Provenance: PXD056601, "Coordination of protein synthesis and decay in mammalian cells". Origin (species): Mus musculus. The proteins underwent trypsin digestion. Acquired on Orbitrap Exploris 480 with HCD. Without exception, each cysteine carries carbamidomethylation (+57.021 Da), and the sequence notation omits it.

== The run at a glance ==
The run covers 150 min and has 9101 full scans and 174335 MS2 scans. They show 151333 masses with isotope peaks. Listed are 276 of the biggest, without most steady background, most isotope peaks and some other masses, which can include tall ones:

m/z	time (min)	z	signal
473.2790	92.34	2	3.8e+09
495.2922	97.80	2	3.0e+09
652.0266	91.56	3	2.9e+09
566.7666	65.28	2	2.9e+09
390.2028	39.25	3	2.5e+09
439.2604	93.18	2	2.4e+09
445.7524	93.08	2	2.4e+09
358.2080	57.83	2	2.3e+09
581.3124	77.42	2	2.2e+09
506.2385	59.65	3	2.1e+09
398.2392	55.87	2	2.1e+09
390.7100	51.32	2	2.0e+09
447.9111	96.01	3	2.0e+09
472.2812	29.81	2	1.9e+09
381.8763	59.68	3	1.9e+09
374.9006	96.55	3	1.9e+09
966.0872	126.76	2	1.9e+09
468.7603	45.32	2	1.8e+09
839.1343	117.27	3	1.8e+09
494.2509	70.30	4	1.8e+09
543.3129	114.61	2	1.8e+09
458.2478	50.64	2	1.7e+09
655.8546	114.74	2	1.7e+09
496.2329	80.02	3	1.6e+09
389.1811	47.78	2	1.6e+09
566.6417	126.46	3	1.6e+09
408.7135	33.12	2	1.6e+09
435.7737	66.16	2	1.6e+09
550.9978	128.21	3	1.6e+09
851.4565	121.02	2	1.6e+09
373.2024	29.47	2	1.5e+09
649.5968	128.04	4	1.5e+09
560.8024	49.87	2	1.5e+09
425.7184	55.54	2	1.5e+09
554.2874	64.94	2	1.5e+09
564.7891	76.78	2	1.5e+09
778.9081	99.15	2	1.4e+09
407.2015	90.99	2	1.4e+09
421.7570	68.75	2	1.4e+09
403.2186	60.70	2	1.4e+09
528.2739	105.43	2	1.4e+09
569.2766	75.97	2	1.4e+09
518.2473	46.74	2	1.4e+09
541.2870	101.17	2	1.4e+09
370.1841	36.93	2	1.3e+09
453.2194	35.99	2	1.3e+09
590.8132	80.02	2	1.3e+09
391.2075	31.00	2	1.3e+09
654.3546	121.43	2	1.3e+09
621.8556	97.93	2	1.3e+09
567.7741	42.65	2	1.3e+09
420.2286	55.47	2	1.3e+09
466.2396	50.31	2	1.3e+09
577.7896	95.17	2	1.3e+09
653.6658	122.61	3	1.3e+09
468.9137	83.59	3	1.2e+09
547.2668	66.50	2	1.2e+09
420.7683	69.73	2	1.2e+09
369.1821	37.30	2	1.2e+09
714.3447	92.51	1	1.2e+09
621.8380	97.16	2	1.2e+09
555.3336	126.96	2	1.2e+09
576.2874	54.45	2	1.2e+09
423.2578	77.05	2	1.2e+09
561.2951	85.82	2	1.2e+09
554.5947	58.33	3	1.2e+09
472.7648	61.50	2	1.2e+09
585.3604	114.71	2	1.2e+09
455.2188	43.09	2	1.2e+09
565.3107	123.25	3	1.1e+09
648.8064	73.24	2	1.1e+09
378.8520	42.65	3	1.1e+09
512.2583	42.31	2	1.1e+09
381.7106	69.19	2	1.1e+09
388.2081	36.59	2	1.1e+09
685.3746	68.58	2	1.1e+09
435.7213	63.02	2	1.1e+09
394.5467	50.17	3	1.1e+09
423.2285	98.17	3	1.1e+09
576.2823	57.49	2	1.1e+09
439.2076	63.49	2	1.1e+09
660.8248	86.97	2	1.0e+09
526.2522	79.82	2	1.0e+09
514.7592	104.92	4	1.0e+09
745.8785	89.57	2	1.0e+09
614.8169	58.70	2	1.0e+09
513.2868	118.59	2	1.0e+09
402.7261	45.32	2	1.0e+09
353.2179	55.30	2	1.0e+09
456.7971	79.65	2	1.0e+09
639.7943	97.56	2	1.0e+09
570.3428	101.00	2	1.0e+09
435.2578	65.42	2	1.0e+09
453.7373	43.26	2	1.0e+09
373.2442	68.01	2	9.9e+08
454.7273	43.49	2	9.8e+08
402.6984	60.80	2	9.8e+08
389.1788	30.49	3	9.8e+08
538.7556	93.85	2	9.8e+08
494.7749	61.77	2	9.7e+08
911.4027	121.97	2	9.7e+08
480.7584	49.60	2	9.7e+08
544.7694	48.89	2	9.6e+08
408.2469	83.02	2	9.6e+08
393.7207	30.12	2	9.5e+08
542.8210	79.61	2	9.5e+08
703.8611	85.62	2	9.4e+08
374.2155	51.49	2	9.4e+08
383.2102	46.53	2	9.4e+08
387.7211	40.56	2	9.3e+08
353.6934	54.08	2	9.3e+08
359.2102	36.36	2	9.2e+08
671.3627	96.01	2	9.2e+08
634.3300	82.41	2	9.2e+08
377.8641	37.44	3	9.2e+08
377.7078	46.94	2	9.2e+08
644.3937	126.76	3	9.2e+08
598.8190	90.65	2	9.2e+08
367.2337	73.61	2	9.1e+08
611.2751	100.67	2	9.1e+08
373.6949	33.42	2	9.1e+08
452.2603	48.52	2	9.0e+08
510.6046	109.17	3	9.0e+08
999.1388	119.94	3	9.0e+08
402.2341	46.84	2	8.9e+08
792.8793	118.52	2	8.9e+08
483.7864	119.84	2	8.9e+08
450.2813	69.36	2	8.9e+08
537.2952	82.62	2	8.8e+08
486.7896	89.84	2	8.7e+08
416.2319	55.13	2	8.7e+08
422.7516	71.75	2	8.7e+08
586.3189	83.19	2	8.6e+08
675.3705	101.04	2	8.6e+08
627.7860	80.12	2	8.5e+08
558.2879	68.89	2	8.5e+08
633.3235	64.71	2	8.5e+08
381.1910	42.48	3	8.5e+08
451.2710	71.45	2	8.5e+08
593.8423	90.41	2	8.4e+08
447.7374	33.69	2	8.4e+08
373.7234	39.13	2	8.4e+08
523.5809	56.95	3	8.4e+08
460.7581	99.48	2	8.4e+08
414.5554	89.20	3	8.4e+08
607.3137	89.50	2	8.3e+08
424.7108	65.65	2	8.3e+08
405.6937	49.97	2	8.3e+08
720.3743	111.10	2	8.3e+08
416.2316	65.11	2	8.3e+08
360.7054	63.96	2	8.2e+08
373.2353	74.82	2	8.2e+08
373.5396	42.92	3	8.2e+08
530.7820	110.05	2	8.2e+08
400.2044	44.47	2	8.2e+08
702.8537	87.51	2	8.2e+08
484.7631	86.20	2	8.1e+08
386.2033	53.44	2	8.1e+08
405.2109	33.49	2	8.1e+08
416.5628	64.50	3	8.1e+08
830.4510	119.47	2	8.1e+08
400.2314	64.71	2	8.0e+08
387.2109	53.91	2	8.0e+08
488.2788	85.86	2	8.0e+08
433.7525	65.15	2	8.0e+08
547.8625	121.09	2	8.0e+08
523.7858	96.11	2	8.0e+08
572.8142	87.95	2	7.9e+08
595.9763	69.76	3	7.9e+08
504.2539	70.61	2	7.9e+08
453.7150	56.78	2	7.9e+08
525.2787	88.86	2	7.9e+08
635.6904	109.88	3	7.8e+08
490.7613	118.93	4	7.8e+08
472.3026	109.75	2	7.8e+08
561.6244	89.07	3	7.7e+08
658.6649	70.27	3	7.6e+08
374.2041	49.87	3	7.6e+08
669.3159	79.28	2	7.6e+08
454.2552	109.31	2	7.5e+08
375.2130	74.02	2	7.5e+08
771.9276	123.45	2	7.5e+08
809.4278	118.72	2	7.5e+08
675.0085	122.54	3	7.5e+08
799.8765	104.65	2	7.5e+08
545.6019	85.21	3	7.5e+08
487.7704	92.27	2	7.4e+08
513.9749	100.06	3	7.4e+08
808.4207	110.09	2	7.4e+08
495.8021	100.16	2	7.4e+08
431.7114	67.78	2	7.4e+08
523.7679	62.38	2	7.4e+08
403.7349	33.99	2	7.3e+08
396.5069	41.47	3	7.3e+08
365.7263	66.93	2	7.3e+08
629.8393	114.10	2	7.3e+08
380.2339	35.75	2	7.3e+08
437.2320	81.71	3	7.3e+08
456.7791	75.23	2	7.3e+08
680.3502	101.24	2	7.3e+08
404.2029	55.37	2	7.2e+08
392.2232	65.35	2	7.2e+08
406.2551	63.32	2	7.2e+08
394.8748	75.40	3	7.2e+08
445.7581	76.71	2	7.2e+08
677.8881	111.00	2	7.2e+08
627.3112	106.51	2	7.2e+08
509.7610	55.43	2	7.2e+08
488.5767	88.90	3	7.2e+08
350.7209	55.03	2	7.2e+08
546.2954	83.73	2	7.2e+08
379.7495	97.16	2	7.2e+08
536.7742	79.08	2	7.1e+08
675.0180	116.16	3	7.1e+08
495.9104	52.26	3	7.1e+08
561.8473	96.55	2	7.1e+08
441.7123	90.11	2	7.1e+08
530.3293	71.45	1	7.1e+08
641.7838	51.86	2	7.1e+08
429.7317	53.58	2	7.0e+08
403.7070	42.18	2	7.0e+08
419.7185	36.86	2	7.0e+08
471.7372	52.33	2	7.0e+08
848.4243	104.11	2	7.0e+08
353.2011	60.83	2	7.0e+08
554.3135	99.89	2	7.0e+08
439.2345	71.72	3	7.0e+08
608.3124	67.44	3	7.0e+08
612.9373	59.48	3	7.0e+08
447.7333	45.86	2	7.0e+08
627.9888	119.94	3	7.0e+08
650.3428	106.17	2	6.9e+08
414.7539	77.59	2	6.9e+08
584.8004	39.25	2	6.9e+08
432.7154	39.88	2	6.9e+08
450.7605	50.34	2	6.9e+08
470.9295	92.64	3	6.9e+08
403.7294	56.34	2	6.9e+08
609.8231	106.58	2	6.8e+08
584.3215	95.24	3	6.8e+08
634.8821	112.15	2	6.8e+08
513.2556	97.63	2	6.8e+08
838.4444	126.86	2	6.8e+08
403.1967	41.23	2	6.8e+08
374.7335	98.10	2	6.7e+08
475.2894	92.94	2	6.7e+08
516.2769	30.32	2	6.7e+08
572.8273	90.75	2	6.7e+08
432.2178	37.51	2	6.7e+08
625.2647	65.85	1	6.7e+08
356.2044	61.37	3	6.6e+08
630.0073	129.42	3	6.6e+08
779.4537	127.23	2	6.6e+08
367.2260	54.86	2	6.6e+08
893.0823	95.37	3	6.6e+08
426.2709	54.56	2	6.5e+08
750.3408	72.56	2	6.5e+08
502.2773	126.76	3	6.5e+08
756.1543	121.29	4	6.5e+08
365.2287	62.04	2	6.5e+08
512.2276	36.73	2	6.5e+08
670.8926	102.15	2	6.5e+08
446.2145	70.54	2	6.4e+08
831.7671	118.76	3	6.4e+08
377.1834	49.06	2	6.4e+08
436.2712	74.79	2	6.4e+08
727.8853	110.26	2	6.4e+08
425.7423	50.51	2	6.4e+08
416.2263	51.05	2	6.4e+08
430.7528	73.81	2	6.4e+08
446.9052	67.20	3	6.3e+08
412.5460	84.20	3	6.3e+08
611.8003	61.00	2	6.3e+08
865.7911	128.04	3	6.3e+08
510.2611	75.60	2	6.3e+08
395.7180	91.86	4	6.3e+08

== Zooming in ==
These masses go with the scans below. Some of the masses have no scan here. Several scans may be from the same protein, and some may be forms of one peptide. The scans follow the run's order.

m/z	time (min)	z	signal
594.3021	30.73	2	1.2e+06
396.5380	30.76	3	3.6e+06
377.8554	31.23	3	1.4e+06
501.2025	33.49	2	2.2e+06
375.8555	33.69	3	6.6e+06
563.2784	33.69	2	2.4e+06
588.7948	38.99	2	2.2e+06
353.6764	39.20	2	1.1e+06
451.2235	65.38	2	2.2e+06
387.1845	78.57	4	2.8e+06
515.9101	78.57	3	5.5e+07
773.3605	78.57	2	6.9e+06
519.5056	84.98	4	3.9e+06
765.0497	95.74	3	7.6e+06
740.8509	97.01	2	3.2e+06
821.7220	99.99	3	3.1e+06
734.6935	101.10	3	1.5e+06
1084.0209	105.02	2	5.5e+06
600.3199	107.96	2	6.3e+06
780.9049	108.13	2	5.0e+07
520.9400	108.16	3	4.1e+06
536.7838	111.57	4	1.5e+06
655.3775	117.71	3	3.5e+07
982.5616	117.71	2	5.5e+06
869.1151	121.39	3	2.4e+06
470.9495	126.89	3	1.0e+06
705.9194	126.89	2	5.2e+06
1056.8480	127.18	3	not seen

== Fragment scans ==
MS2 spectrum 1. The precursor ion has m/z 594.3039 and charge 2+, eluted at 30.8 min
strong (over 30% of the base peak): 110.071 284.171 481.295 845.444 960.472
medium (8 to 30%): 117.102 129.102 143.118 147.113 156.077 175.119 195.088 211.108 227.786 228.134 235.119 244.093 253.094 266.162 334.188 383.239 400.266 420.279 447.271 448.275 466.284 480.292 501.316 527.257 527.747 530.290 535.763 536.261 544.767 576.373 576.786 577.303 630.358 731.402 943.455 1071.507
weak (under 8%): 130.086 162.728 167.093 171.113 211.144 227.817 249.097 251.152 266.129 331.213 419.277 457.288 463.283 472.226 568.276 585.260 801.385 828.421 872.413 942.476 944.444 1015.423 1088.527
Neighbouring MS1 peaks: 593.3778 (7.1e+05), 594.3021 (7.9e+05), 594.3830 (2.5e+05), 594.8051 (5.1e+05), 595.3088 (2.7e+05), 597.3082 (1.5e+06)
Leading candidate: VQDNTETPKR (confidence 0.99)
From: Rab proteins geranylgeranyltransferase component A 1 (Chm, Q9QXG2)
Peak annotations: 175.119 (y1), 211.108 (b2-NH3), 228.134 (b2), 383.239 (y3-NH3), 400.266 (y3), 472.226 (y8-NH3²⁺), 501.316 (y4), 535.763 (y9-H2O²⁺), 536.261 (y9-NH3²⁺), 544.767 (y9²⁺), 630.358 (y5), 731.402 (y6), 828.421 (y7-NH3), 845.444 (y7), 943.455 (y8-NH3), 960.472 (y8), 1071.507 (y9-NH3), 1088.527 (y9)

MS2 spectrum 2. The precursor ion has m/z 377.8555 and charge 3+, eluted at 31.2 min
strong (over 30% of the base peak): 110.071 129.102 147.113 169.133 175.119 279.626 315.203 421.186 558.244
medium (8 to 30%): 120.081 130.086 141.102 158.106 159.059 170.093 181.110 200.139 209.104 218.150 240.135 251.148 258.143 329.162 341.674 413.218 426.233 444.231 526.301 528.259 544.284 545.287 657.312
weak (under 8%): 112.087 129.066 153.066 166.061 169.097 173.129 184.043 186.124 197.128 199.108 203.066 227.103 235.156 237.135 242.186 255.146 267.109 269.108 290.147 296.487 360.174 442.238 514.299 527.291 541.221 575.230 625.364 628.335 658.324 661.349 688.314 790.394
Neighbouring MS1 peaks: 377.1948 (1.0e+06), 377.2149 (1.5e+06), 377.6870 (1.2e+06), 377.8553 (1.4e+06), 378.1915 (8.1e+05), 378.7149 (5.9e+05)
Leading candidate: LKSDEDEPAK (confidence 0.98)
From: 40S small subunit processome assembly factor 1 (Fsaf1, Q8CIL4)
Peak annotations: 129.102 (y1-H2O), 130.086 (y1-NH3), 147.113 (y1), 158.106 (y3²⁺), 200.139 (y2-H2O), 218.150 (y2), 242.186 (b2), 315.203 (y3), 426.233 (b4-H2O), 688.314 (b6)

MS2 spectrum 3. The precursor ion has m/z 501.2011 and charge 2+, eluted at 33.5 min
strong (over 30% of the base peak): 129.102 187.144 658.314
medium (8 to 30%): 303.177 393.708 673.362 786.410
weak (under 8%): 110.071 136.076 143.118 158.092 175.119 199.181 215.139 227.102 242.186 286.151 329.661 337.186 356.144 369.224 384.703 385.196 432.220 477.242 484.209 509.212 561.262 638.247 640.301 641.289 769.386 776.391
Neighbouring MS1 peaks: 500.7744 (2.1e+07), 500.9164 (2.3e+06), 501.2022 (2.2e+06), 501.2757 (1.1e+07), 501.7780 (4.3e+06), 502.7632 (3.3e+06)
Leading candidate: EAYECSSR (confidence 0.90)
From: Zinc finger CCCH type containing 7B (Zc3h7b, F8VPP8)
Peak annotations: 136.076 (imm. Y), 158.092 (y1-NH3), 175.119 (y1), 509.212 (y4), 638.247 (y5)
Looks chimeric with: TLKPEEQR (2+), giving 215.139 (b2), 303.177 (y2), 432.220 (y3), 561.262 (y4), 658.314 (y5), 786.410 (y6)

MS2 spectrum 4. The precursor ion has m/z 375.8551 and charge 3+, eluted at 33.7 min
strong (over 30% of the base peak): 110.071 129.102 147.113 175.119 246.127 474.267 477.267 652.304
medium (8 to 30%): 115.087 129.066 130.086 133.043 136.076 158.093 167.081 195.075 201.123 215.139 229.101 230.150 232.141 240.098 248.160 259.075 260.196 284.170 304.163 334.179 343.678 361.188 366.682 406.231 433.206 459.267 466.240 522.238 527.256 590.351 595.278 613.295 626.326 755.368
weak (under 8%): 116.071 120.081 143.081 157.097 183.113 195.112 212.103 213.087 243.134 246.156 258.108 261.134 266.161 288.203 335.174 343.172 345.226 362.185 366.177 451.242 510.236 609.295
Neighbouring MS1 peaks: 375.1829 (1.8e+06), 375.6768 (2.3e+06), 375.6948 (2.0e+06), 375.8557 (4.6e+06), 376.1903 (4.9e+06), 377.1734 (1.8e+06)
Leading candidate: LEQEVNEHK (confidence 0.99)
From: Rho-associated protein kinase 1 (Rock1, P70335)
Peak annotations: 110.071 (imm. H), 129.102 (y1-H2O), 130.086 (y1-NH3), 147.113 (y1), 215.139 (a2), 243.134 (b2), 266.161 (y2-H2O), 284.170 (y2), 527.256 (y4), 609.295 (y5-NH3), 626.326 (y5), 755.368 (y6)

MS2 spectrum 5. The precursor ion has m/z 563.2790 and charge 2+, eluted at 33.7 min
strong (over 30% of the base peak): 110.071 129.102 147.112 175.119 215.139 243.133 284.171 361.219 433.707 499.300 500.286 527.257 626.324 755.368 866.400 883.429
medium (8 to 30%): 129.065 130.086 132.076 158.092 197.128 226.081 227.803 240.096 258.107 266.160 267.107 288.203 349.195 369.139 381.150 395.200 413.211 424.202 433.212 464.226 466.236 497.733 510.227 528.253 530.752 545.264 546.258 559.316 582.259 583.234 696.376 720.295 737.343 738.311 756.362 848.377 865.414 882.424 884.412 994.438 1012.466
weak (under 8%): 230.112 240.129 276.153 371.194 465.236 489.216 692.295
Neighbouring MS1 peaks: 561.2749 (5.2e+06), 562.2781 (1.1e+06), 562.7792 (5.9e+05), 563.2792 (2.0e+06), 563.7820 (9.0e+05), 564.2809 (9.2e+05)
Same neutral mass as scan 4, at another charge and at about the same time. Shared peaks include scan 4's b2, y1, y2, y4, y5 and y6.
Leading candidate: LEQEVNEHK (confidence 0.99)
From: Rho-associated protein kinase 1 (Rock1, P70335)
Peak annotations: 110.071 (imm. H), 129.102 (y1-H2O), 130.086 (y1-NH3), 147.112 (y1), 215.139 (a2), 230.112 (int(EQ-CO)), 240.096 (int(EQ-H2O)), 243.133 (b2), 258.107 (int(EQ)), 266.160 (y2-H2O), 267.107 (int(EH)), 284.171 (y2), 371.194 (b3), 381.150 (int(NEH)), 395.200 (y3-H2O), 413.211 (y3), 433.212 (y7-H2O²⁺), 433.707 (y7-NH3²⁺), 497.733 (y8-H2O²⁺), 510.227 (y4-NH3), 527.257 (y4), 626.324 (y5), 755.368 (y6), 865.414 (y7-H2O), 866.400 (y7-NH3), 883.429 (y7), 1012.466 (y8)

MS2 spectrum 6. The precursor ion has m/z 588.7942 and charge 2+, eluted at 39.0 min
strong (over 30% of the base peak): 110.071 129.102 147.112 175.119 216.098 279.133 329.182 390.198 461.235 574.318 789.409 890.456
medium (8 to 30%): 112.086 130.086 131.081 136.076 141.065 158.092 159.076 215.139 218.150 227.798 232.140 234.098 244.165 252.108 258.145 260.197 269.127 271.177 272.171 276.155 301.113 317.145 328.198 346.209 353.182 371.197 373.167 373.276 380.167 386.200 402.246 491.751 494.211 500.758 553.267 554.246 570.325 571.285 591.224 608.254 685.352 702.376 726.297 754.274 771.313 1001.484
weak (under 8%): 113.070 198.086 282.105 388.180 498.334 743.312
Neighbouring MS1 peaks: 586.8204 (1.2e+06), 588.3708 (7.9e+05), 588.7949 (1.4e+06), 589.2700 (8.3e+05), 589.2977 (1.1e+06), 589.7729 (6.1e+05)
Leading candidate: ASQTSQLANEK (confidence 0.99)
From: Rho-associated protein kinase 1 (Rock1, P70335)
Peak annotations: 129.102 (y1-H2O), 130.086 (y1-NH3), 131.081 (a2), 141.065 (b2-H2O), 147.112 (y1), 159.076 (b2), 258.145 (y2-H2O), 269.127 (b3-H2O), 276.155 (y2), 317.145 (int(SQT)), 329.182 (int(SQL)), 373.167 (y3-NH3), 386.200 (y7-H2O²⁺), 388.180 (b4), 390.198 (y3), 461.235 (y4), 500.758 (y9-H2O²⁺), 574.318 (y5), 685.352 (y6-NH3), 702.376 (y6), 789.409 (y7), 890.456 (y8), 1001.484 (y9-NH3)
Looks chimeric with: GGHQNNYKPY (2+), giving 252.108 (b3), 279.133 (y2), 380.167 (b4), 494.211 (b5), 608.254 (b6), 771.313 (b7)

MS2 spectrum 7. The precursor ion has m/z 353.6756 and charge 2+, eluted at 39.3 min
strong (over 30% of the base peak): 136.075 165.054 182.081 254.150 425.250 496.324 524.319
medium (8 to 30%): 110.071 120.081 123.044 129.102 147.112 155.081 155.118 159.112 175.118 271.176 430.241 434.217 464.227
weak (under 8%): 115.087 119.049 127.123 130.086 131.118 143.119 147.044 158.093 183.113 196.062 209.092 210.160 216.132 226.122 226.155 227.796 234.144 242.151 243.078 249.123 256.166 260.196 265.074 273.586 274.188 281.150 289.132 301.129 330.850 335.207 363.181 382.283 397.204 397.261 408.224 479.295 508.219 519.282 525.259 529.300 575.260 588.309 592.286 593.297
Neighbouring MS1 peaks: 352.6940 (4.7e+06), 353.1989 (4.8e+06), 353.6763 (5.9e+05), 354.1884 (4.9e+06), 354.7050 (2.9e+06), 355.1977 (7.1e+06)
Leading candidate: unassigned

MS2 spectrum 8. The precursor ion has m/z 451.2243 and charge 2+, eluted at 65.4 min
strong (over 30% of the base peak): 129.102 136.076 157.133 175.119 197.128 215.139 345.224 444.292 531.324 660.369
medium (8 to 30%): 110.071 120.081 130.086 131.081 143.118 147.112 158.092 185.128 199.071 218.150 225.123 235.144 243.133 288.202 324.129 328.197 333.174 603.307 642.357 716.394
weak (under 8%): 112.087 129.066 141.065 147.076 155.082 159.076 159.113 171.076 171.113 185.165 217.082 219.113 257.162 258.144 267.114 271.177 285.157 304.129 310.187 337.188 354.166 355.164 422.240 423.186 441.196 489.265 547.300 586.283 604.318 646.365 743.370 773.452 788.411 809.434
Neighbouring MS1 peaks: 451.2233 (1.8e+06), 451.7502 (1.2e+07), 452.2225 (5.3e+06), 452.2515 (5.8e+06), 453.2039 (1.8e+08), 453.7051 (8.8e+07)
Leading candidate: SASSFFQK (confidence 0.90)
From: 40S small subunit processome assembly factor 1 (Fsaf1, Q8CIL4)
Peak annotations: 120.081 (imm. F), 129.102 (y1-H2O), 130.086 (y1-NH3), 131.081 (a2), 141.065 (b2-H2O), 147.112 (y1), 159.076 (b2), 257.162 (y2-H2O), 258.144 (y2-NH3), 285.157 (y4²⁺), 422.240 (y3), 743.370 (y6)
Looks chimeric with: ELESVGIR (2+), giving 175.119 (y1), 243.133 (b2), 288.202 (y2), 345.224 (y3), 444.292 (y4), 531.324 (y5), 660.369 (y6), 773.452 (y7)

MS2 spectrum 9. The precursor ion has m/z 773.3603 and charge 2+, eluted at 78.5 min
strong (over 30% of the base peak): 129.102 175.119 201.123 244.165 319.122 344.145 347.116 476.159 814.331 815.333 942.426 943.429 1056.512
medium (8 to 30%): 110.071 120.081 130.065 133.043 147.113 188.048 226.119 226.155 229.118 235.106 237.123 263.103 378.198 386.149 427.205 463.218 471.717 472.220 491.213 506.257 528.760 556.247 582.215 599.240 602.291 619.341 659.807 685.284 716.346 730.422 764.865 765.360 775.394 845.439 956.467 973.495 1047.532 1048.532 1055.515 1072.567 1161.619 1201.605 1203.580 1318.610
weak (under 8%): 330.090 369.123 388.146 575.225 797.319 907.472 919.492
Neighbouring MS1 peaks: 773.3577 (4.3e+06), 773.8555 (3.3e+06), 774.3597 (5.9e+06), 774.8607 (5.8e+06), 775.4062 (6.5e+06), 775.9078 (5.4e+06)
Leading candidate: DIDFLKEEEHDR (confidence 0.99)
From: Inosine-5'-monophosphate dehydrogenase 2 (Impdh2, P24547)
Peak annotations: 110.071 (imm. H), 120.081 (imm. F), 175.119 (y1), 201.123 (a2), 229.118 (b2), 344.145 (b3), 427.205 (y3), 463.218 (a4), 471.717 (y7²⁺), 491.213 (b4), 556.247 (y4), 685.284 (y5), 814.331 (y6), 815.333 (y6 iso1), 942.426 (y7), 1055.515 (y8)
Looks chimeric with: CPQIEEAVIQSGSK (2+), giving 147.113 (y1), 378.198 (y4), 386.149 (b3), 506.257 (y5), 619.341 (y6), 1047.532 (y10)

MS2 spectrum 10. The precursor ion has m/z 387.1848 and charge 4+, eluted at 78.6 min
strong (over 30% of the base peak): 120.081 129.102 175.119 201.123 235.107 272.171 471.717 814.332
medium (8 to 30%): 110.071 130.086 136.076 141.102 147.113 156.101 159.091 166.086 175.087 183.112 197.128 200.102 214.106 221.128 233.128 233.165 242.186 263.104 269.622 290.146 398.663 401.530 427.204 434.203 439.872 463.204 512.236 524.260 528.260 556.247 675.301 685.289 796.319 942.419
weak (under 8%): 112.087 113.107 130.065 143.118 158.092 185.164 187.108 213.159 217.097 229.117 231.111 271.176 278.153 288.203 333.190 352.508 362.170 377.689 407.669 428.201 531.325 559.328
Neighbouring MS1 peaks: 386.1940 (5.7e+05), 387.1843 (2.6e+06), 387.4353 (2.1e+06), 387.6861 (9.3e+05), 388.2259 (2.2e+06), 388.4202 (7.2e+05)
The same neutral mass as scan 9, at another charge and at about the same time. Shared peaks include that scan's b2, y1, y3, y4, y5, y6, y7 and y7²⁺.
Leading candidate: DIDFLKEEEHDR (confidence 0.99)
From: Inosine-5'-monophosphate dehydrogenase 2 (Impdh2, P24547)
Peak annotations: 110.071 (imm. H), 112.087 (imm. R-NH3), 120.081 (imm. F), 158.092 (y1-NH3), 175.119 (y1), 201.123 (a2), 214.106 (y3²⁺), 229.117 (b2), 235.107 (int(DF-CO)), 242.186 (int(LK)), 263.104 (int(DF)), 269.622 (y4-H2O²⁺), 290.146 (y2), 352.508 (y8³⁺), 398.663 (y6-H2O²⁺), 401.530 (y9³⁺), 407.669 (y6²⁺), 427.204 (y3), 439.872 (y10³⁺), 463.204 (y7-NH3²⁺), 471.717 (y7²⁺), 528.260 (y8²⁺), 556.247 (y4), 685.289 (y5), 796.319 (y6-H2O), 814.332 (y6), 942.419 (y7)

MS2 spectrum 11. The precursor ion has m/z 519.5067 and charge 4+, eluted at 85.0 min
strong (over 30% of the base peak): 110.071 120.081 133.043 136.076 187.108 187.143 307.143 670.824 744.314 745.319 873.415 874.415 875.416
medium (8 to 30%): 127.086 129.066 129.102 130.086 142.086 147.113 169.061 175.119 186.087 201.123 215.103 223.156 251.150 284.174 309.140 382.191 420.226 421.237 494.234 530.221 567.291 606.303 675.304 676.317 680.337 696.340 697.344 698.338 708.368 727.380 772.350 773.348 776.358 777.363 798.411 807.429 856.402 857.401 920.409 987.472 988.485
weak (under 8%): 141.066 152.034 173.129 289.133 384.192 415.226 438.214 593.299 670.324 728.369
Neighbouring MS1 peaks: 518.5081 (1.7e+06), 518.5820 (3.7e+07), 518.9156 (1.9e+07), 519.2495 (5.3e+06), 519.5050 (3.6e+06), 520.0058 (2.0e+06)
Leading candidate: TIQHVEVFCYASQDLHK (confidence 0.90)
From: Rab proteins geranylgeranyltransferase component A 1 (Chm, Q9QXG2)
Peak annotations: 110.071 (imm. H), 120.081 (imm. F), 129.102 (y1-H2O), 130.086 (y1-NH3), 133.043 (imm. C(cam)), 136.076 (imm. Y), 147.113 (y1), 187.143 (a2), 284.174 (y2), 494.234 (int(QHVE)), 708.368 (b6), 727.380 (y6), 773.348 (b13-H2O²⁺), 798.411 (y7), 807.429 (b7), 987.472 (y16²⁺)
Looks chimeric with: DVEREDIEFICK (3+), giving 215.103 (b2), 307.143 (y2), 420.226 (y3), 696.340 (y5), 744.314 (b6), 857.401 (b7)

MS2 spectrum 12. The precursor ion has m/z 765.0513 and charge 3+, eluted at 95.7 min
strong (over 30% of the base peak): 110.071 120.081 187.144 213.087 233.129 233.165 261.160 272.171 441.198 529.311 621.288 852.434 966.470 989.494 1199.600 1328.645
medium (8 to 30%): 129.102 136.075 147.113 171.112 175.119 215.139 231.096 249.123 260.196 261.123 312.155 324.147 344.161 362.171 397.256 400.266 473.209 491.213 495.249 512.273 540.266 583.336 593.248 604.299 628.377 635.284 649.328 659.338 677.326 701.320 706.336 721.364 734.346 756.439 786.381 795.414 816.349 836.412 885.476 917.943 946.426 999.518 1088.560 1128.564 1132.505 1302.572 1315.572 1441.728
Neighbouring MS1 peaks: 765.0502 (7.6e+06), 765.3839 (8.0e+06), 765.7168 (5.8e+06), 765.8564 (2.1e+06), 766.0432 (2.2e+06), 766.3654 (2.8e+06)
Leading candidate: LFTPYTEIEAENEQVEKPR (confidence 0.99)
From: Rab proteins geranylgeranyltransferase component A 1 (Chm, Q9QXG2)
Peak annotations: 120.081 (imm. F), 136.075 (imm. Y), 175.119 (y1), 213.087 (int(TE-H2O)), 231.096 (int(TE)), 233.129 (int(PY-CO)), 233.165 (a2), 249.123 (int(FT)), 261.123 (int(PY)), 261.160 (b2), 272.171 (y2), 344.161 (int(TPY-H2O)), 362.171 (int(TPY)), 400.266 (y3), 491.213 (int(PYTE)), 529.311 (y4), 604.299 (int(PYTEI)), 628.377 (y5), 721.364 (y12²⁺), 756.439 (y6), 836.412 (y14²⁺), 885.476 (y7), 917.943 (y15²⁺), 966.470 (y16²⁺), 999.518 (y8), 1128.564 (y9), 1199.600 (y10), 1328.645 (y11), 1441.728 (y12)

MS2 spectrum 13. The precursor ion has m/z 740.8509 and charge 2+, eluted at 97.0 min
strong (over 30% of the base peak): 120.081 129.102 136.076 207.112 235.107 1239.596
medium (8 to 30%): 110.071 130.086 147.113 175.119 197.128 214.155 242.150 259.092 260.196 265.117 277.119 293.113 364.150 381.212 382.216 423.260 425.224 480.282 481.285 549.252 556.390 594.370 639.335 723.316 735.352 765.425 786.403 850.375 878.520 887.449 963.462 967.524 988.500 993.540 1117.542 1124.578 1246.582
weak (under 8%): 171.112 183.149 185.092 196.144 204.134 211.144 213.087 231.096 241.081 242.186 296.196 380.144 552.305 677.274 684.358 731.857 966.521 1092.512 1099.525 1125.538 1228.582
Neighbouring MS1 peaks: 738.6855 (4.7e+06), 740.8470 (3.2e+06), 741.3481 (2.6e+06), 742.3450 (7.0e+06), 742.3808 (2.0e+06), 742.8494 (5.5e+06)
Leading candidate: AYEETTFSEYLK (confidence 0.90)
From: Rab proteins geranylgeranyltransferase component A 1 (Chm, Q9QXG2)
Peak annotations: 120.081 (imm. F), 129.102 (y1-H2O), 130.086 (y1-NH3), 136.076 (imm. Y), 147.113 (y1), 207.112 (a2), 213.087 (int(ET-H2O)), 231.096 (int(ET)), 235.107 (b2), 241.081 (int(EE-H2O)), 242.186 (y2-H2O), 259.092 (int(EE)), 260.196 (y2), 265.117 (int(YE-CO)), 293.113 (int(YE)), 364.150 (b3), 380.144 (int(SEY)), 423.260 (y3), 552.305 (y4), 639.335 (y5), 677.274 (b6-H2O), 786.403 (y6), 887.449 (y7), 988.500 (y8), 1099.525 (y9-H2O), 1117.542 (y9), 1228.582 (y10-H2O), 1246.582 (y10)

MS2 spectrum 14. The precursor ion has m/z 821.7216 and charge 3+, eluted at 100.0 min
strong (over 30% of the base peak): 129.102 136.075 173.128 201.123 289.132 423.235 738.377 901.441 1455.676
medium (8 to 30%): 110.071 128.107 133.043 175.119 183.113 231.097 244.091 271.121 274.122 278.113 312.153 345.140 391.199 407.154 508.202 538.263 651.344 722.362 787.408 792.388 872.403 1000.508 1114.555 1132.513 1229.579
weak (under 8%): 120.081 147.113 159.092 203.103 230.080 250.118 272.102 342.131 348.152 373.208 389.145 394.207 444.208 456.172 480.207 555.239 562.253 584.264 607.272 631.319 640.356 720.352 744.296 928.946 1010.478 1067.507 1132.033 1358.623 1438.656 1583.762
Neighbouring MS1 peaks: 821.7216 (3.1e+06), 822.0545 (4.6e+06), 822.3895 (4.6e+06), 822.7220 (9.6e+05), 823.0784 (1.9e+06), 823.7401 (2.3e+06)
Leading candidate: VTENYLCKPEDNVYSIDFTR (confidence 0.99)
From: Protein unc-119 homolog B (Unc119b, Q8C4B4)
Peak annotations: 120.081 (imm. F), 133.043 (imm. C(cam)), 136.075 (imm. Y), 173.128 (a2), 175.119 (y1), 183.113 (b2-H2O), 201.123 (b2), 203.103 (int(TE-CO)), 231.097 (int(TE)), 244.091 (int(EN)), 250.118 (int(NY-CO)), 274.122 (int(LC)), 278.113 (int(NY)), 289.132 (int(CK)), 312.153 (b3-H2O), 342.131 (int(PED)), 345.140 (int(TEN)), 389.145 (int(ENY-H2O)), 391.199 (int(NYL)), 407.154 (int(ENY)), 423.235 (y3), 444.208 (b4), 456.172 (int(PEDN)), 508.202 (int(TENY)), 538.263 (y4), 555.239 (int(PEDNV)), 607.272 (b5), 651.344 (y5), 720.352 (b6), 738.377 (y6), 792.388 (y13²⁺), 872.403 (y14²⁺), 901.441 (y7), 928.946 (y15²⁺), 1000.508 (y8), 1010.478 (y16²⁺), 1067.507 (y17²⁺), 1114.555 (y9), 1229.579 (y10), 1358.623 (y11), 1438.656 (y12-NH3), 1455.676 (y12), 1583.762 (y13)

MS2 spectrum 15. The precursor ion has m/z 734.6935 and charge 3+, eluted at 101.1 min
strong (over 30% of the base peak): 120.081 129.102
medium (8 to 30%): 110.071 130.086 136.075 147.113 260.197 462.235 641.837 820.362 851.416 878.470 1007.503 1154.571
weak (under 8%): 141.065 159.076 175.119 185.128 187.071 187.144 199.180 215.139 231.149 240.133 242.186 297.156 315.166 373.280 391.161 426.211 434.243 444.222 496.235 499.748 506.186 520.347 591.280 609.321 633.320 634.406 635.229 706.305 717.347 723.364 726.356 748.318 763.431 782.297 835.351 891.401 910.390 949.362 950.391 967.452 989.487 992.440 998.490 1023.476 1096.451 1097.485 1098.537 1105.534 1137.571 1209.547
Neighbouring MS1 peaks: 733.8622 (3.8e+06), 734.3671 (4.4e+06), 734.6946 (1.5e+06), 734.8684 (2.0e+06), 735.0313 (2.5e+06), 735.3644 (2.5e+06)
Leading candidate: HQVMINQFVLTAGCAADQAK (confidence 0.99)
From: UBA-like domain-containing protein 1 (Ubald1, Q6P3B2)
Peak annotations: 110.071 (imm. H), 120.081 (imm. F), 129.102 (y1-H2O), 130.086 (y1-NH3), 147.113 (y1), 426.211 (b7²⁺), 496.235 (b4), 499.748 (b8²⁺), 609.321 (b5), 723.364 (b6), 820.362 (y8), 851.416 (b7), 891.401 (y9), 992.440 (y10), 998.490 (b8), 1105.534 (y11)

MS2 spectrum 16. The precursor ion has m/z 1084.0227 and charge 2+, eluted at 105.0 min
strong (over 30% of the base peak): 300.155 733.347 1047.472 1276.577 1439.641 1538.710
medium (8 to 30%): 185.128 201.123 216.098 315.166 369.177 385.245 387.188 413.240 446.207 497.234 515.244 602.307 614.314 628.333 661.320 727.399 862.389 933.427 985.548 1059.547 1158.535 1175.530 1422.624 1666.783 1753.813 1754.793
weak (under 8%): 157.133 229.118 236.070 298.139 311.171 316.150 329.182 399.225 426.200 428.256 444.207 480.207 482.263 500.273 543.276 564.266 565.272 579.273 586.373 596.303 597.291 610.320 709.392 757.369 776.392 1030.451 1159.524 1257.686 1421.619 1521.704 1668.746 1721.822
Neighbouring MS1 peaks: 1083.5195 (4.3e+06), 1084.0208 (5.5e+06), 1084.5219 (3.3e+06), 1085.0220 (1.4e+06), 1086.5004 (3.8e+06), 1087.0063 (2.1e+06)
Leading candidate: EFCTDSGLVVPSVSYELHK (confidence 0.60)
From: Enhancer of mRNA-decapping protein 3 (Edc3, Q8K2D3), if the peptide is right
Peak annotations: 776.392 (y6), 1059.547 (y9), 1257.686 (y11)

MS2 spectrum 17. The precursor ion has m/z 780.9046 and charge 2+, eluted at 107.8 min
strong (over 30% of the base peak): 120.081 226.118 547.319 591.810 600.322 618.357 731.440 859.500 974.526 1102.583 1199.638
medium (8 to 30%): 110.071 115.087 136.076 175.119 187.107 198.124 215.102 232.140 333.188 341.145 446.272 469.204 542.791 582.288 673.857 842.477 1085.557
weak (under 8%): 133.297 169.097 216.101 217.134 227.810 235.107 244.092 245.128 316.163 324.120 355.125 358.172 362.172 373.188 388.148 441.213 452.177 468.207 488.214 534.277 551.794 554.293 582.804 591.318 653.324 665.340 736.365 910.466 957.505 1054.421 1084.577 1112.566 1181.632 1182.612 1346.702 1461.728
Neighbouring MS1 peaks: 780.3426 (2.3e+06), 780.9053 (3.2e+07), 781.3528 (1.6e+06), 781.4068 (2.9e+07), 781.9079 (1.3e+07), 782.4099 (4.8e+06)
Leading candidate: VDFPQDQLATLTGR (confidence 0.99)
From: Malate dehydrogenase, mitochondrial (Mdh2, P08249)
Peak annotations: 120.081 (imm. F), 175.119 (y1), 187.107 (a2), 198.124 (int(PQ-CO)), 215.102 (b2), 217.134 (int(FP-CO)), 226.118 (int(PQ)), 232.140 (y2), 244.092 (int(QD)), 245.128 (int(FP)), 316.163 (y3-NH3), 333.188 (y3), 341.145 (int(PQD)), 362.172 (b3), 373.188 (int(FPQ)), 441.213 (b4-H2O), 446.272 (y4), 469.204 (int(PQDQ)), 488.214 (int(DFPQ)), 542.791 (y10-H2O²⁺), 547.319 (y5), 551.794 (y10²⁺), 582.288 (int(PQDQL)), 591.318 (y11-H2O²⁺), 591.810 (y11-NH3²⁺), 600.322 (y11²⁺), 618.357 (y6), 653.324 (int(PQDQLA)), 665.340 (y12-NH3²⁺), 673.857 (y12²⁺), 731.440 (y7), 842.477 (y8-NH3), 859.500 (y8), 957.505 (y9-NH3), 974.526 (y9), 1084.577 (y10-H2O), 1085.557 (y10-NH3), 1102.583 (y10), 1181.632 (y11-H2O), 1182.612 (y11-NH3), 1199.638 (y11), 1346.702 (y12), 1461.728 (y13)

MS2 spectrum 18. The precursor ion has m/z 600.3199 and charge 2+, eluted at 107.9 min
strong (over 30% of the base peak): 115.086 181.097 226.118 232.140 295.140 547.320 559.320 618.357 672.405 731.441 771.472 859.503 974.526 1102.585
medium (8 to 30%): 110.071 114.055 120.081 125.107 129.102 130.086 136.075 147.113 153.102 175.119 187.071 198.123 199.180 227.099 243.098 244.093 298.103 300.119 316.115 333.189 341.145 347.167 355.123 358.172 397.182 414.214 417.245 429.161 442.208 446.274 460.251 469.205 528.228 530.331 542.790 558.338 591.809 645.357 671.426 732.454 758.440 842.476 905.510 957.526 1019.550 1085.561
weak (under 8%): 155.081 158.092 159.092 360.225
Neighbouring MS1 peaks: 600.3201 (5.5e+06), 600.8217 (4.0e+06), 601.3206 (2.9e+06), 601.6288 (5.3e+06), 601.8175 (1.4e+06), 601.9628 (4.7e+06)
Against scan 17, this peptide measures about 361.17 Da lighter. Recurring here: that scan's y3, y4, y5, y6, y7, y8, y9 and y10.
Leading candidate: PQDQLATLTGR (confidence 0.99)
From: Malate dehydrogenase, mitochondrial (Mdh2, P08249)
Peak annotations: 158.092 (y1-NH3), 175.119 (y1), 198.123 (a2), 226.118 (b2), 232.140 (y2), 244.093 (int(QD)), 333.189 (y3), 341.145 (b3), 446.274 (y4), 469.205 (b4), 542.790 (y10-H2O²⁺), 547.320 (y5), 591.809 (precursor-NH3²⁺), 618.357 (y6), 731.441 (y7), 842.476 (y8-NH3), 859.503 (y8), 974.526 (y9), 1085.561 (y10-NH3), 1102.585 (y10)

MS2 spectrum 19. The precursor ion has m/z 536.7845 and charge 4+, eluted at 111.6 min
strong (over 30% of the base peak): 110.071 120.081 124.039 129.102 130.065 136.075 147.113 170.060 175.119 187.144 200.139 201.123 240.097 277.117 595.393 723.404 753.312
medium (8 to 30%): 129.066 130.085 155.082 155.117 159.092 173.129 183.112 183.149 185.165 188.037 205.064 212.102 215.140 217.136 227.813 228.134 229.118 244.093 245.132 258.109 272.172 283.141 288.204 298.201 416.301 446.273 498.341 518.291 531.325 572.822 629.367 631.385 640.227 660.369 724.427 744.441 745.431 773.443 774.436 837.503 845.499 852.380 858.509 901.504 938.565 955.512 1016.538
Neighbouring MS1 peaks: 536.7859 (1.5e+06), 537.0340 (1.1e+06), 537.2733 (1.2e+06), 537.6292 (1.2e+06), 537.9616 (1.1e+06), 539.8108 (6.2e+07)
Leading candidate: NIENEVSTLKDQLEDLRK (confidence 0.99)
From: Rho-associated protein kinase 1 (Rock1, P70335)
Peak annotations: 129.102 (y1-H2O), 130.085 (y1-NH3), 147.113 (y1), 200.139 (a2), 228.134 (b2), 416.301 (y3), 531.325 (y4), 572.822 (y9²⁺), 629.367 (y10²⁺), 660.369 (y5), 723.404 (y12²⁺), 773.443 (y6), 901.504 (y7), 1016.538 (y8)

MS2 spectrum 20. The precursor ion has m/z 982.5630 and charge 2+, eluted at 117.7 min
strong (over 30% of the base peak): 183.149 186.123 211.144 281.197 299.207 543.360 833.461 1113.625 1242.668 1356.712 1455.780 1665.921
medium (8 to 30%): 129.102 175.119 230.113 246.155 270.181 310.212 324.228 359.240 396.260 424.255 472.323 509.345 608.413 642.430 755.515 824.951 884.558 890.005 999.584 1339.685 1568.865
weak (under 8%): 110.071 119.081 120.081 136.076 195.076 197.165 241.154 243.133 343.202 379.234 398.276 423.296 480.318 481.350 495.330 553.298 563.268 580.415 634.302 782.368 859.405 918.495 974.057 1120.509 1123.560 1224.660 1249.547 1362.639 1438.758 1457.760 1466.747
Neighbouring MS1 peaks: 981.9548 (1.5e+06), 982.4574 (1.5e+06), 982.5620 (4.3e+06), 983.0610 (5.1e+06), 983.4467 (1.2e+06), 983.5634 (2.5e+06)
Leading candidate: GKLPIVNENDELVAIIAR (confidence 0.99)
From: Inosine-5'-monophosphate dehydrogenase 2 (Impdh2, P24547)
Peak annotations: 175.119 (y1), 183.149 (int(LP-CO)), 186.123 (b2), 211.144 (int(LP)), 243.133 (int(EL)), 246.155 (y2), 281.197 (b3-H2O), 299.207 (b3), 310.212 (int(PIV)), 324.228 (int(LPI)), 359.240 (y3), 379.234 (b4-NH3), 396.260 (b4), 423.296 (int(LPIV)), 424.255 (int(PIVN)), 472.323 (y4), 481.350 (a5), 509.345 (b5), 543.360 (y5), 553.298 (int(PIVNE)), 580.415 (a6), 608.413 (b6), 642.430 (y6), 755.515 (y7), 824.951 (y15-NH3²⁺), 833.461 (y15²⁺), 884.558 (y8), 890.005 (y16²⁺), 974.057 (precursor-NH3²⁺), 999.584 (y9), 1113.625 (y10), 1224.660 (y11-H2O), 1242.668 (y11), 1339.685 (y12-NH3), 1356.712 (y12), 1438.758 (y13-NH3), 1455.780 (y13), 1568.865 (y14), 1665.921 (y15)

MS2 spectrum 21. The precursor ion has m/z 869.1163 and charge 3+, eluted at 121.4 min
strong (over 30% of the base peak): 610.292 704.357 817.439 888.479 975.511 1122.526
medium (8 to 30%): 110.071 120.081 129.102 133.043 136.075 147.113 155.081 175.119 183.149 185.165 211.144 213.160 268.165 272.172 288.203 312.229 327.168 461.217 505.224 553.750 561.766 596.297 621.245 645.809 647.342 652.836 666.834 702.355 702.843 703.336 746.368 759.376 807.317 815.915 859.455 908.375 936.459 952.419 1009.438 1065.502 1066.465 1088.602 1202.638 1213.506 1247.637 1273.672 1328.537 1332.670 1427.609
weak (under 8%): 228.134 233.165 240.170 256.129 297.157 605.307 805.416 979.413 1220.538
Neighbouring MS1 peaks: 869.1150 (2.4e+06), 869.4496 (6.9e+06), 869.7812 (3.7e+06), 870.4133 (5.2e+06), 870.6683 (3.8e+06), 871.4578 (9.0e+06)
Leading candidate: IPGLEHASMEGPIANLSALGTEELR (confidence 0.99)
From: Cilia- and flagella-associated protein 36 (Cfap36, Q8C6E0)
Peak annotations: 110.071 (imm. H), 155.081 (int(PG)), 175.119 (y1), 183.149 (a2), 211.144 (b2), 228.134 (int(NL)), 240.170 (a3), 268.165 (b3), 288.203 (y2), 561.766 (b11²⁺), 605.307 (int(PGLEHA)), 610.292 (b12²⁺), 666.834 (b13²⁺), 702.355 (b14²⁺), 704.357 (y6), 759.376 (b15²⁺), 805.416 (b8), 815.915 (b16²⁺), 817.439 (y7), 888.479 (y8), 936.459 (b9), 975.511 (y9), 1065.502 (b10), 1088.602 (y10), 1122.526 (b11), 1202.638 (y11), 1273.672 (y12), 1332.670 (b13)

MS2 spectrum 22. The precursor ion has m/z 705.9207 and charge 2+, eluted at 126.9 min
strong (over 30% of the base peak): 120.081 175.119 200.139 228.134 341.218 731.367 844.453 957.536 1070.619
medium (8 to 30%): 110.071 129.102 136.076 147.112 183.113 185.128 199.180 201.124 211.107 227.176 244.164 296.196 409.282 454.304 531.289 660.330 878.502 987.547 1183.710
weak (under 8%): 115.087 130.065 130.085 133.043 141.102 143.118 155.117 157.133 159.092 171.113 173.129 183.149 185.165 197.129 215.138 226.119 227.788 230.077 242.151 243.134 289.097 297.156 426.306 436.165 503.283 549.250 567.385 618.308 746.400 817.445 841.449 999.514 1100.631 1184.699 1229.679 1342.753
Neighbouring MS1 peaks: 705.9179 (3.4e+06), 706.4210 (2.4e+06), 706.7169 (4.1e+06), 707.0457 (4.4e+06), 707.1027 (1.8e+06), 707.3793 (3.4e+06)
Leading candidate: LNIIIIAEGAIDR (confidence 0.99)
From: ATP-dependent 6-phosphofructokinase, liver type (Pfkl, P12382)
Peak annotations: 157.133 (int(IA-CO)), 175.119 (y1), 185.128 (int(IA)), 199.180 (int(II-CO)), 200.139 (a2), 211.107 (b2-NH3), 227.176 (int(II)), 228.134 (b2), 242.151 (int(GAI)), 341.218 (b3), 426.306 (a4), 454.304 (b4), 531.289 (y5), 567.385 (b5), 660.330 (y6), 731.367 (y7), 844.453 (y8), 957.536 (y9), 1070.619 (y10), 1183.710 (y11)

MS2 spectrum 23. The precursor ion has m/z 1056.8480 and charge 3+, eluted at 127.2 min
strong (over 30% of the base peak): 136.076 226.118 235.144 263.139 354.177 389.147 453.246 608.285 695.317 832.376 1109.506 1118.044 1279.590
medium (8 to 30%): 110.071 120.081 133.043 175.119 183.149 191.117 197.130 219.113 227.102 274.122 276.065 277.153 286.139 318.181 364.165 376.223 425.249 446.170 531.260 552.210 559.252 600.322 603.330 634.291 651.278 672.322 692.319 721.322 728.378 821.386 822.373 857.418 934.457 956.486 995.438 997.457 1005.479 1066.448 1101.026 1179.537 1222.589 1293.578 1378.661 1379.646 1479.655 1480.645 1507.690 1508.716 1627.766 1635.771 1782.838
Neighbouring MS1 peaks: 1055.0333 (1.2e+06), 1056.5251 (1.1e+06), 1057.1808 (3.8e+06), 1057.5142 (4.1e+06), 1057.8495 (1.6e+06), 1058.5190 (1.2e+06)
Leading candidate: VYLCDIGIPQQVFQEVGINYHSPFGCK (confidence 0.99)
From: Enhancer of mRNA-decapping protein 3 (Edc3, Q8K2D3)
Peak annotations: 110.071 (imm. H), 120.081 (imm. F), 133.043 (imm. C(cam)), 136.076 (imm. Y), 226.118 (int(PQ)), 235.144 (a2), 263.139 (b2), 274.122 (int(LC)), 276.065 (int(CD)), 277.153 (int(YL)), 286.139 (int(DIG)), 354.177 (int(PQQ)), 364.165 (y3), 376.223 (b3), 389.147 (int(LCD)), 446.170 (int(CDIG)), 453.246 (int(PQQV)), 552.210 (int(YLCD)), 608.285 (y5), 651.278 (b5), 695.317 (y6), 821.386 (b7), 832.376 (y7), 995.438 (y8), 1005.479 (y17²⁺), 1118.044 (y19²⁺), 1279.590 (y11), 1378.661 (y12), 1507.690 (y13), 1635.771 (y14), 1782.838 (y15)

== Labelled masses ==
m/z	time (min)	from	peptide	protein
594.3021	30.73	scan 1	VQDNTETPKR	Chm
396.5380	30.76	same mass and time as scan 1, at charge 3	VQDNTETPKR	Chm
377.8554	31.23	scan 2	LKSDEDEPAK	Fsaf1
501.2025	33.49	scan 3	EAYECSSR	Zc3h7b
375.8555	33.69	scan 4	LEQEVNEHK	Rock1
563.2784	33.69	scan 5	LEQEVNEHK	Rock1
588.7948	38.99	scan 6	ASQTSQLANEK	Rock1
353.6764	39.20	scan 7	unassigned	-
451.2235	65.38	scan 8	SASSFFQK	Fsaf1
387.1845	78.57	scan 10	DIDFLKEEEHDR	Impdh2
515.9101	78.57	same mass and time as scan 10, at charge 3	DIDFLKEEEHDR	Impdh2
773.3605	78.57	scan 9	DIDFLKEEEHDR	Impdh2
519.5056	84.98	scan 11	TIQHVEVFCYASQDLHK	Chm
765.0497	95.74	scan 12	LFTPYTEIEAENEQVEKPR	Chm
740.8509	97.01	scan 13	AYEETTFSEYLK	Chm
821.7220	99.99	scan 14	VTENYLCKPEDNVYSIDFTR	Unc119b
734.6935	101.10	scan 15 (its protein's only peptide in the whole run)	HQVMINQFVLTAGCAADQAK	Ubald1 (rests on one peptide)
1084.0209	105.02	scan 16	EFCTDSGLVVPSVSYELHK (uncertain)	Edc3, if the peptide is right
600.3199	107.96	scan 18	PQDQLATLTGR	Mdh2
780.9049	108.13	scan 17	VDFPQDQLATLTGR	Mdh2
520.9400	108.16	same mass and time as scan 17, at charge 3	VDFPQDQLATLTGR	Mdh2
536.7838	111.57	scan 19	NIENEVSTLKDQLEDLRK	Rock1
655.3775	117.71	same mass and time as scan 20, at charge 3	GKLPIVNENDELVAIIAR	Impdh2
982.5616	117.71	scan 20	GKLPIVNENDELVAIIAR	Impdh2
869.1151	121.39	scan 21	IPGLEHASMEGPIANLSALGTEELR	Cfap36
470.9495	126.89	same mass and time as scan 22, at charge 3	LNIIIIAEGAIDR	Pfkl
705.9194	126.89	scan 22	LNIIIIAEGAIDR	Pfkl
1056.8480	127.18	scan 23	VYLCDIGIPQQVFQEVGINYHSPFGCK	Edc3

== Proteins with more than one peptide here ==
- Scans 1, 11, 12 and 13: 4 peptides of Rab proteins geranylgeranyltransferase component A 1 (Chm, Q9QXG2). These scans cover residues 94-110, 215-224, 326-337 and 539-557 of its 665 residues.
- Scans 2 and 8: 2 peptides of 40S small subunit processome assembly factor 1 (Fsaf1, Q8CIL4). These scans cover residues 75-82 and 129-138 of its 281 residues.
- Scans 4, 5, 6 and 19: 3 peptides of Rho-associated protein kinase 1 (Rock1, P70335). These scans cover residues 511-539 and 684-692 of its 1354 residues.
- Scans 9, 10 and 20: 2 peptides of Inosine-5'-monophosphate dehydrogenase 2 (Impdh2, P24547). These scans cover residues 162-173 and 207-224 of its 514 residues.
- Scans 17 and 18: 2 peptides of Malate dehydrogenase, mitochondrial (Mdh2, P08249). These scans cover residues 216-229 of its 338 residues.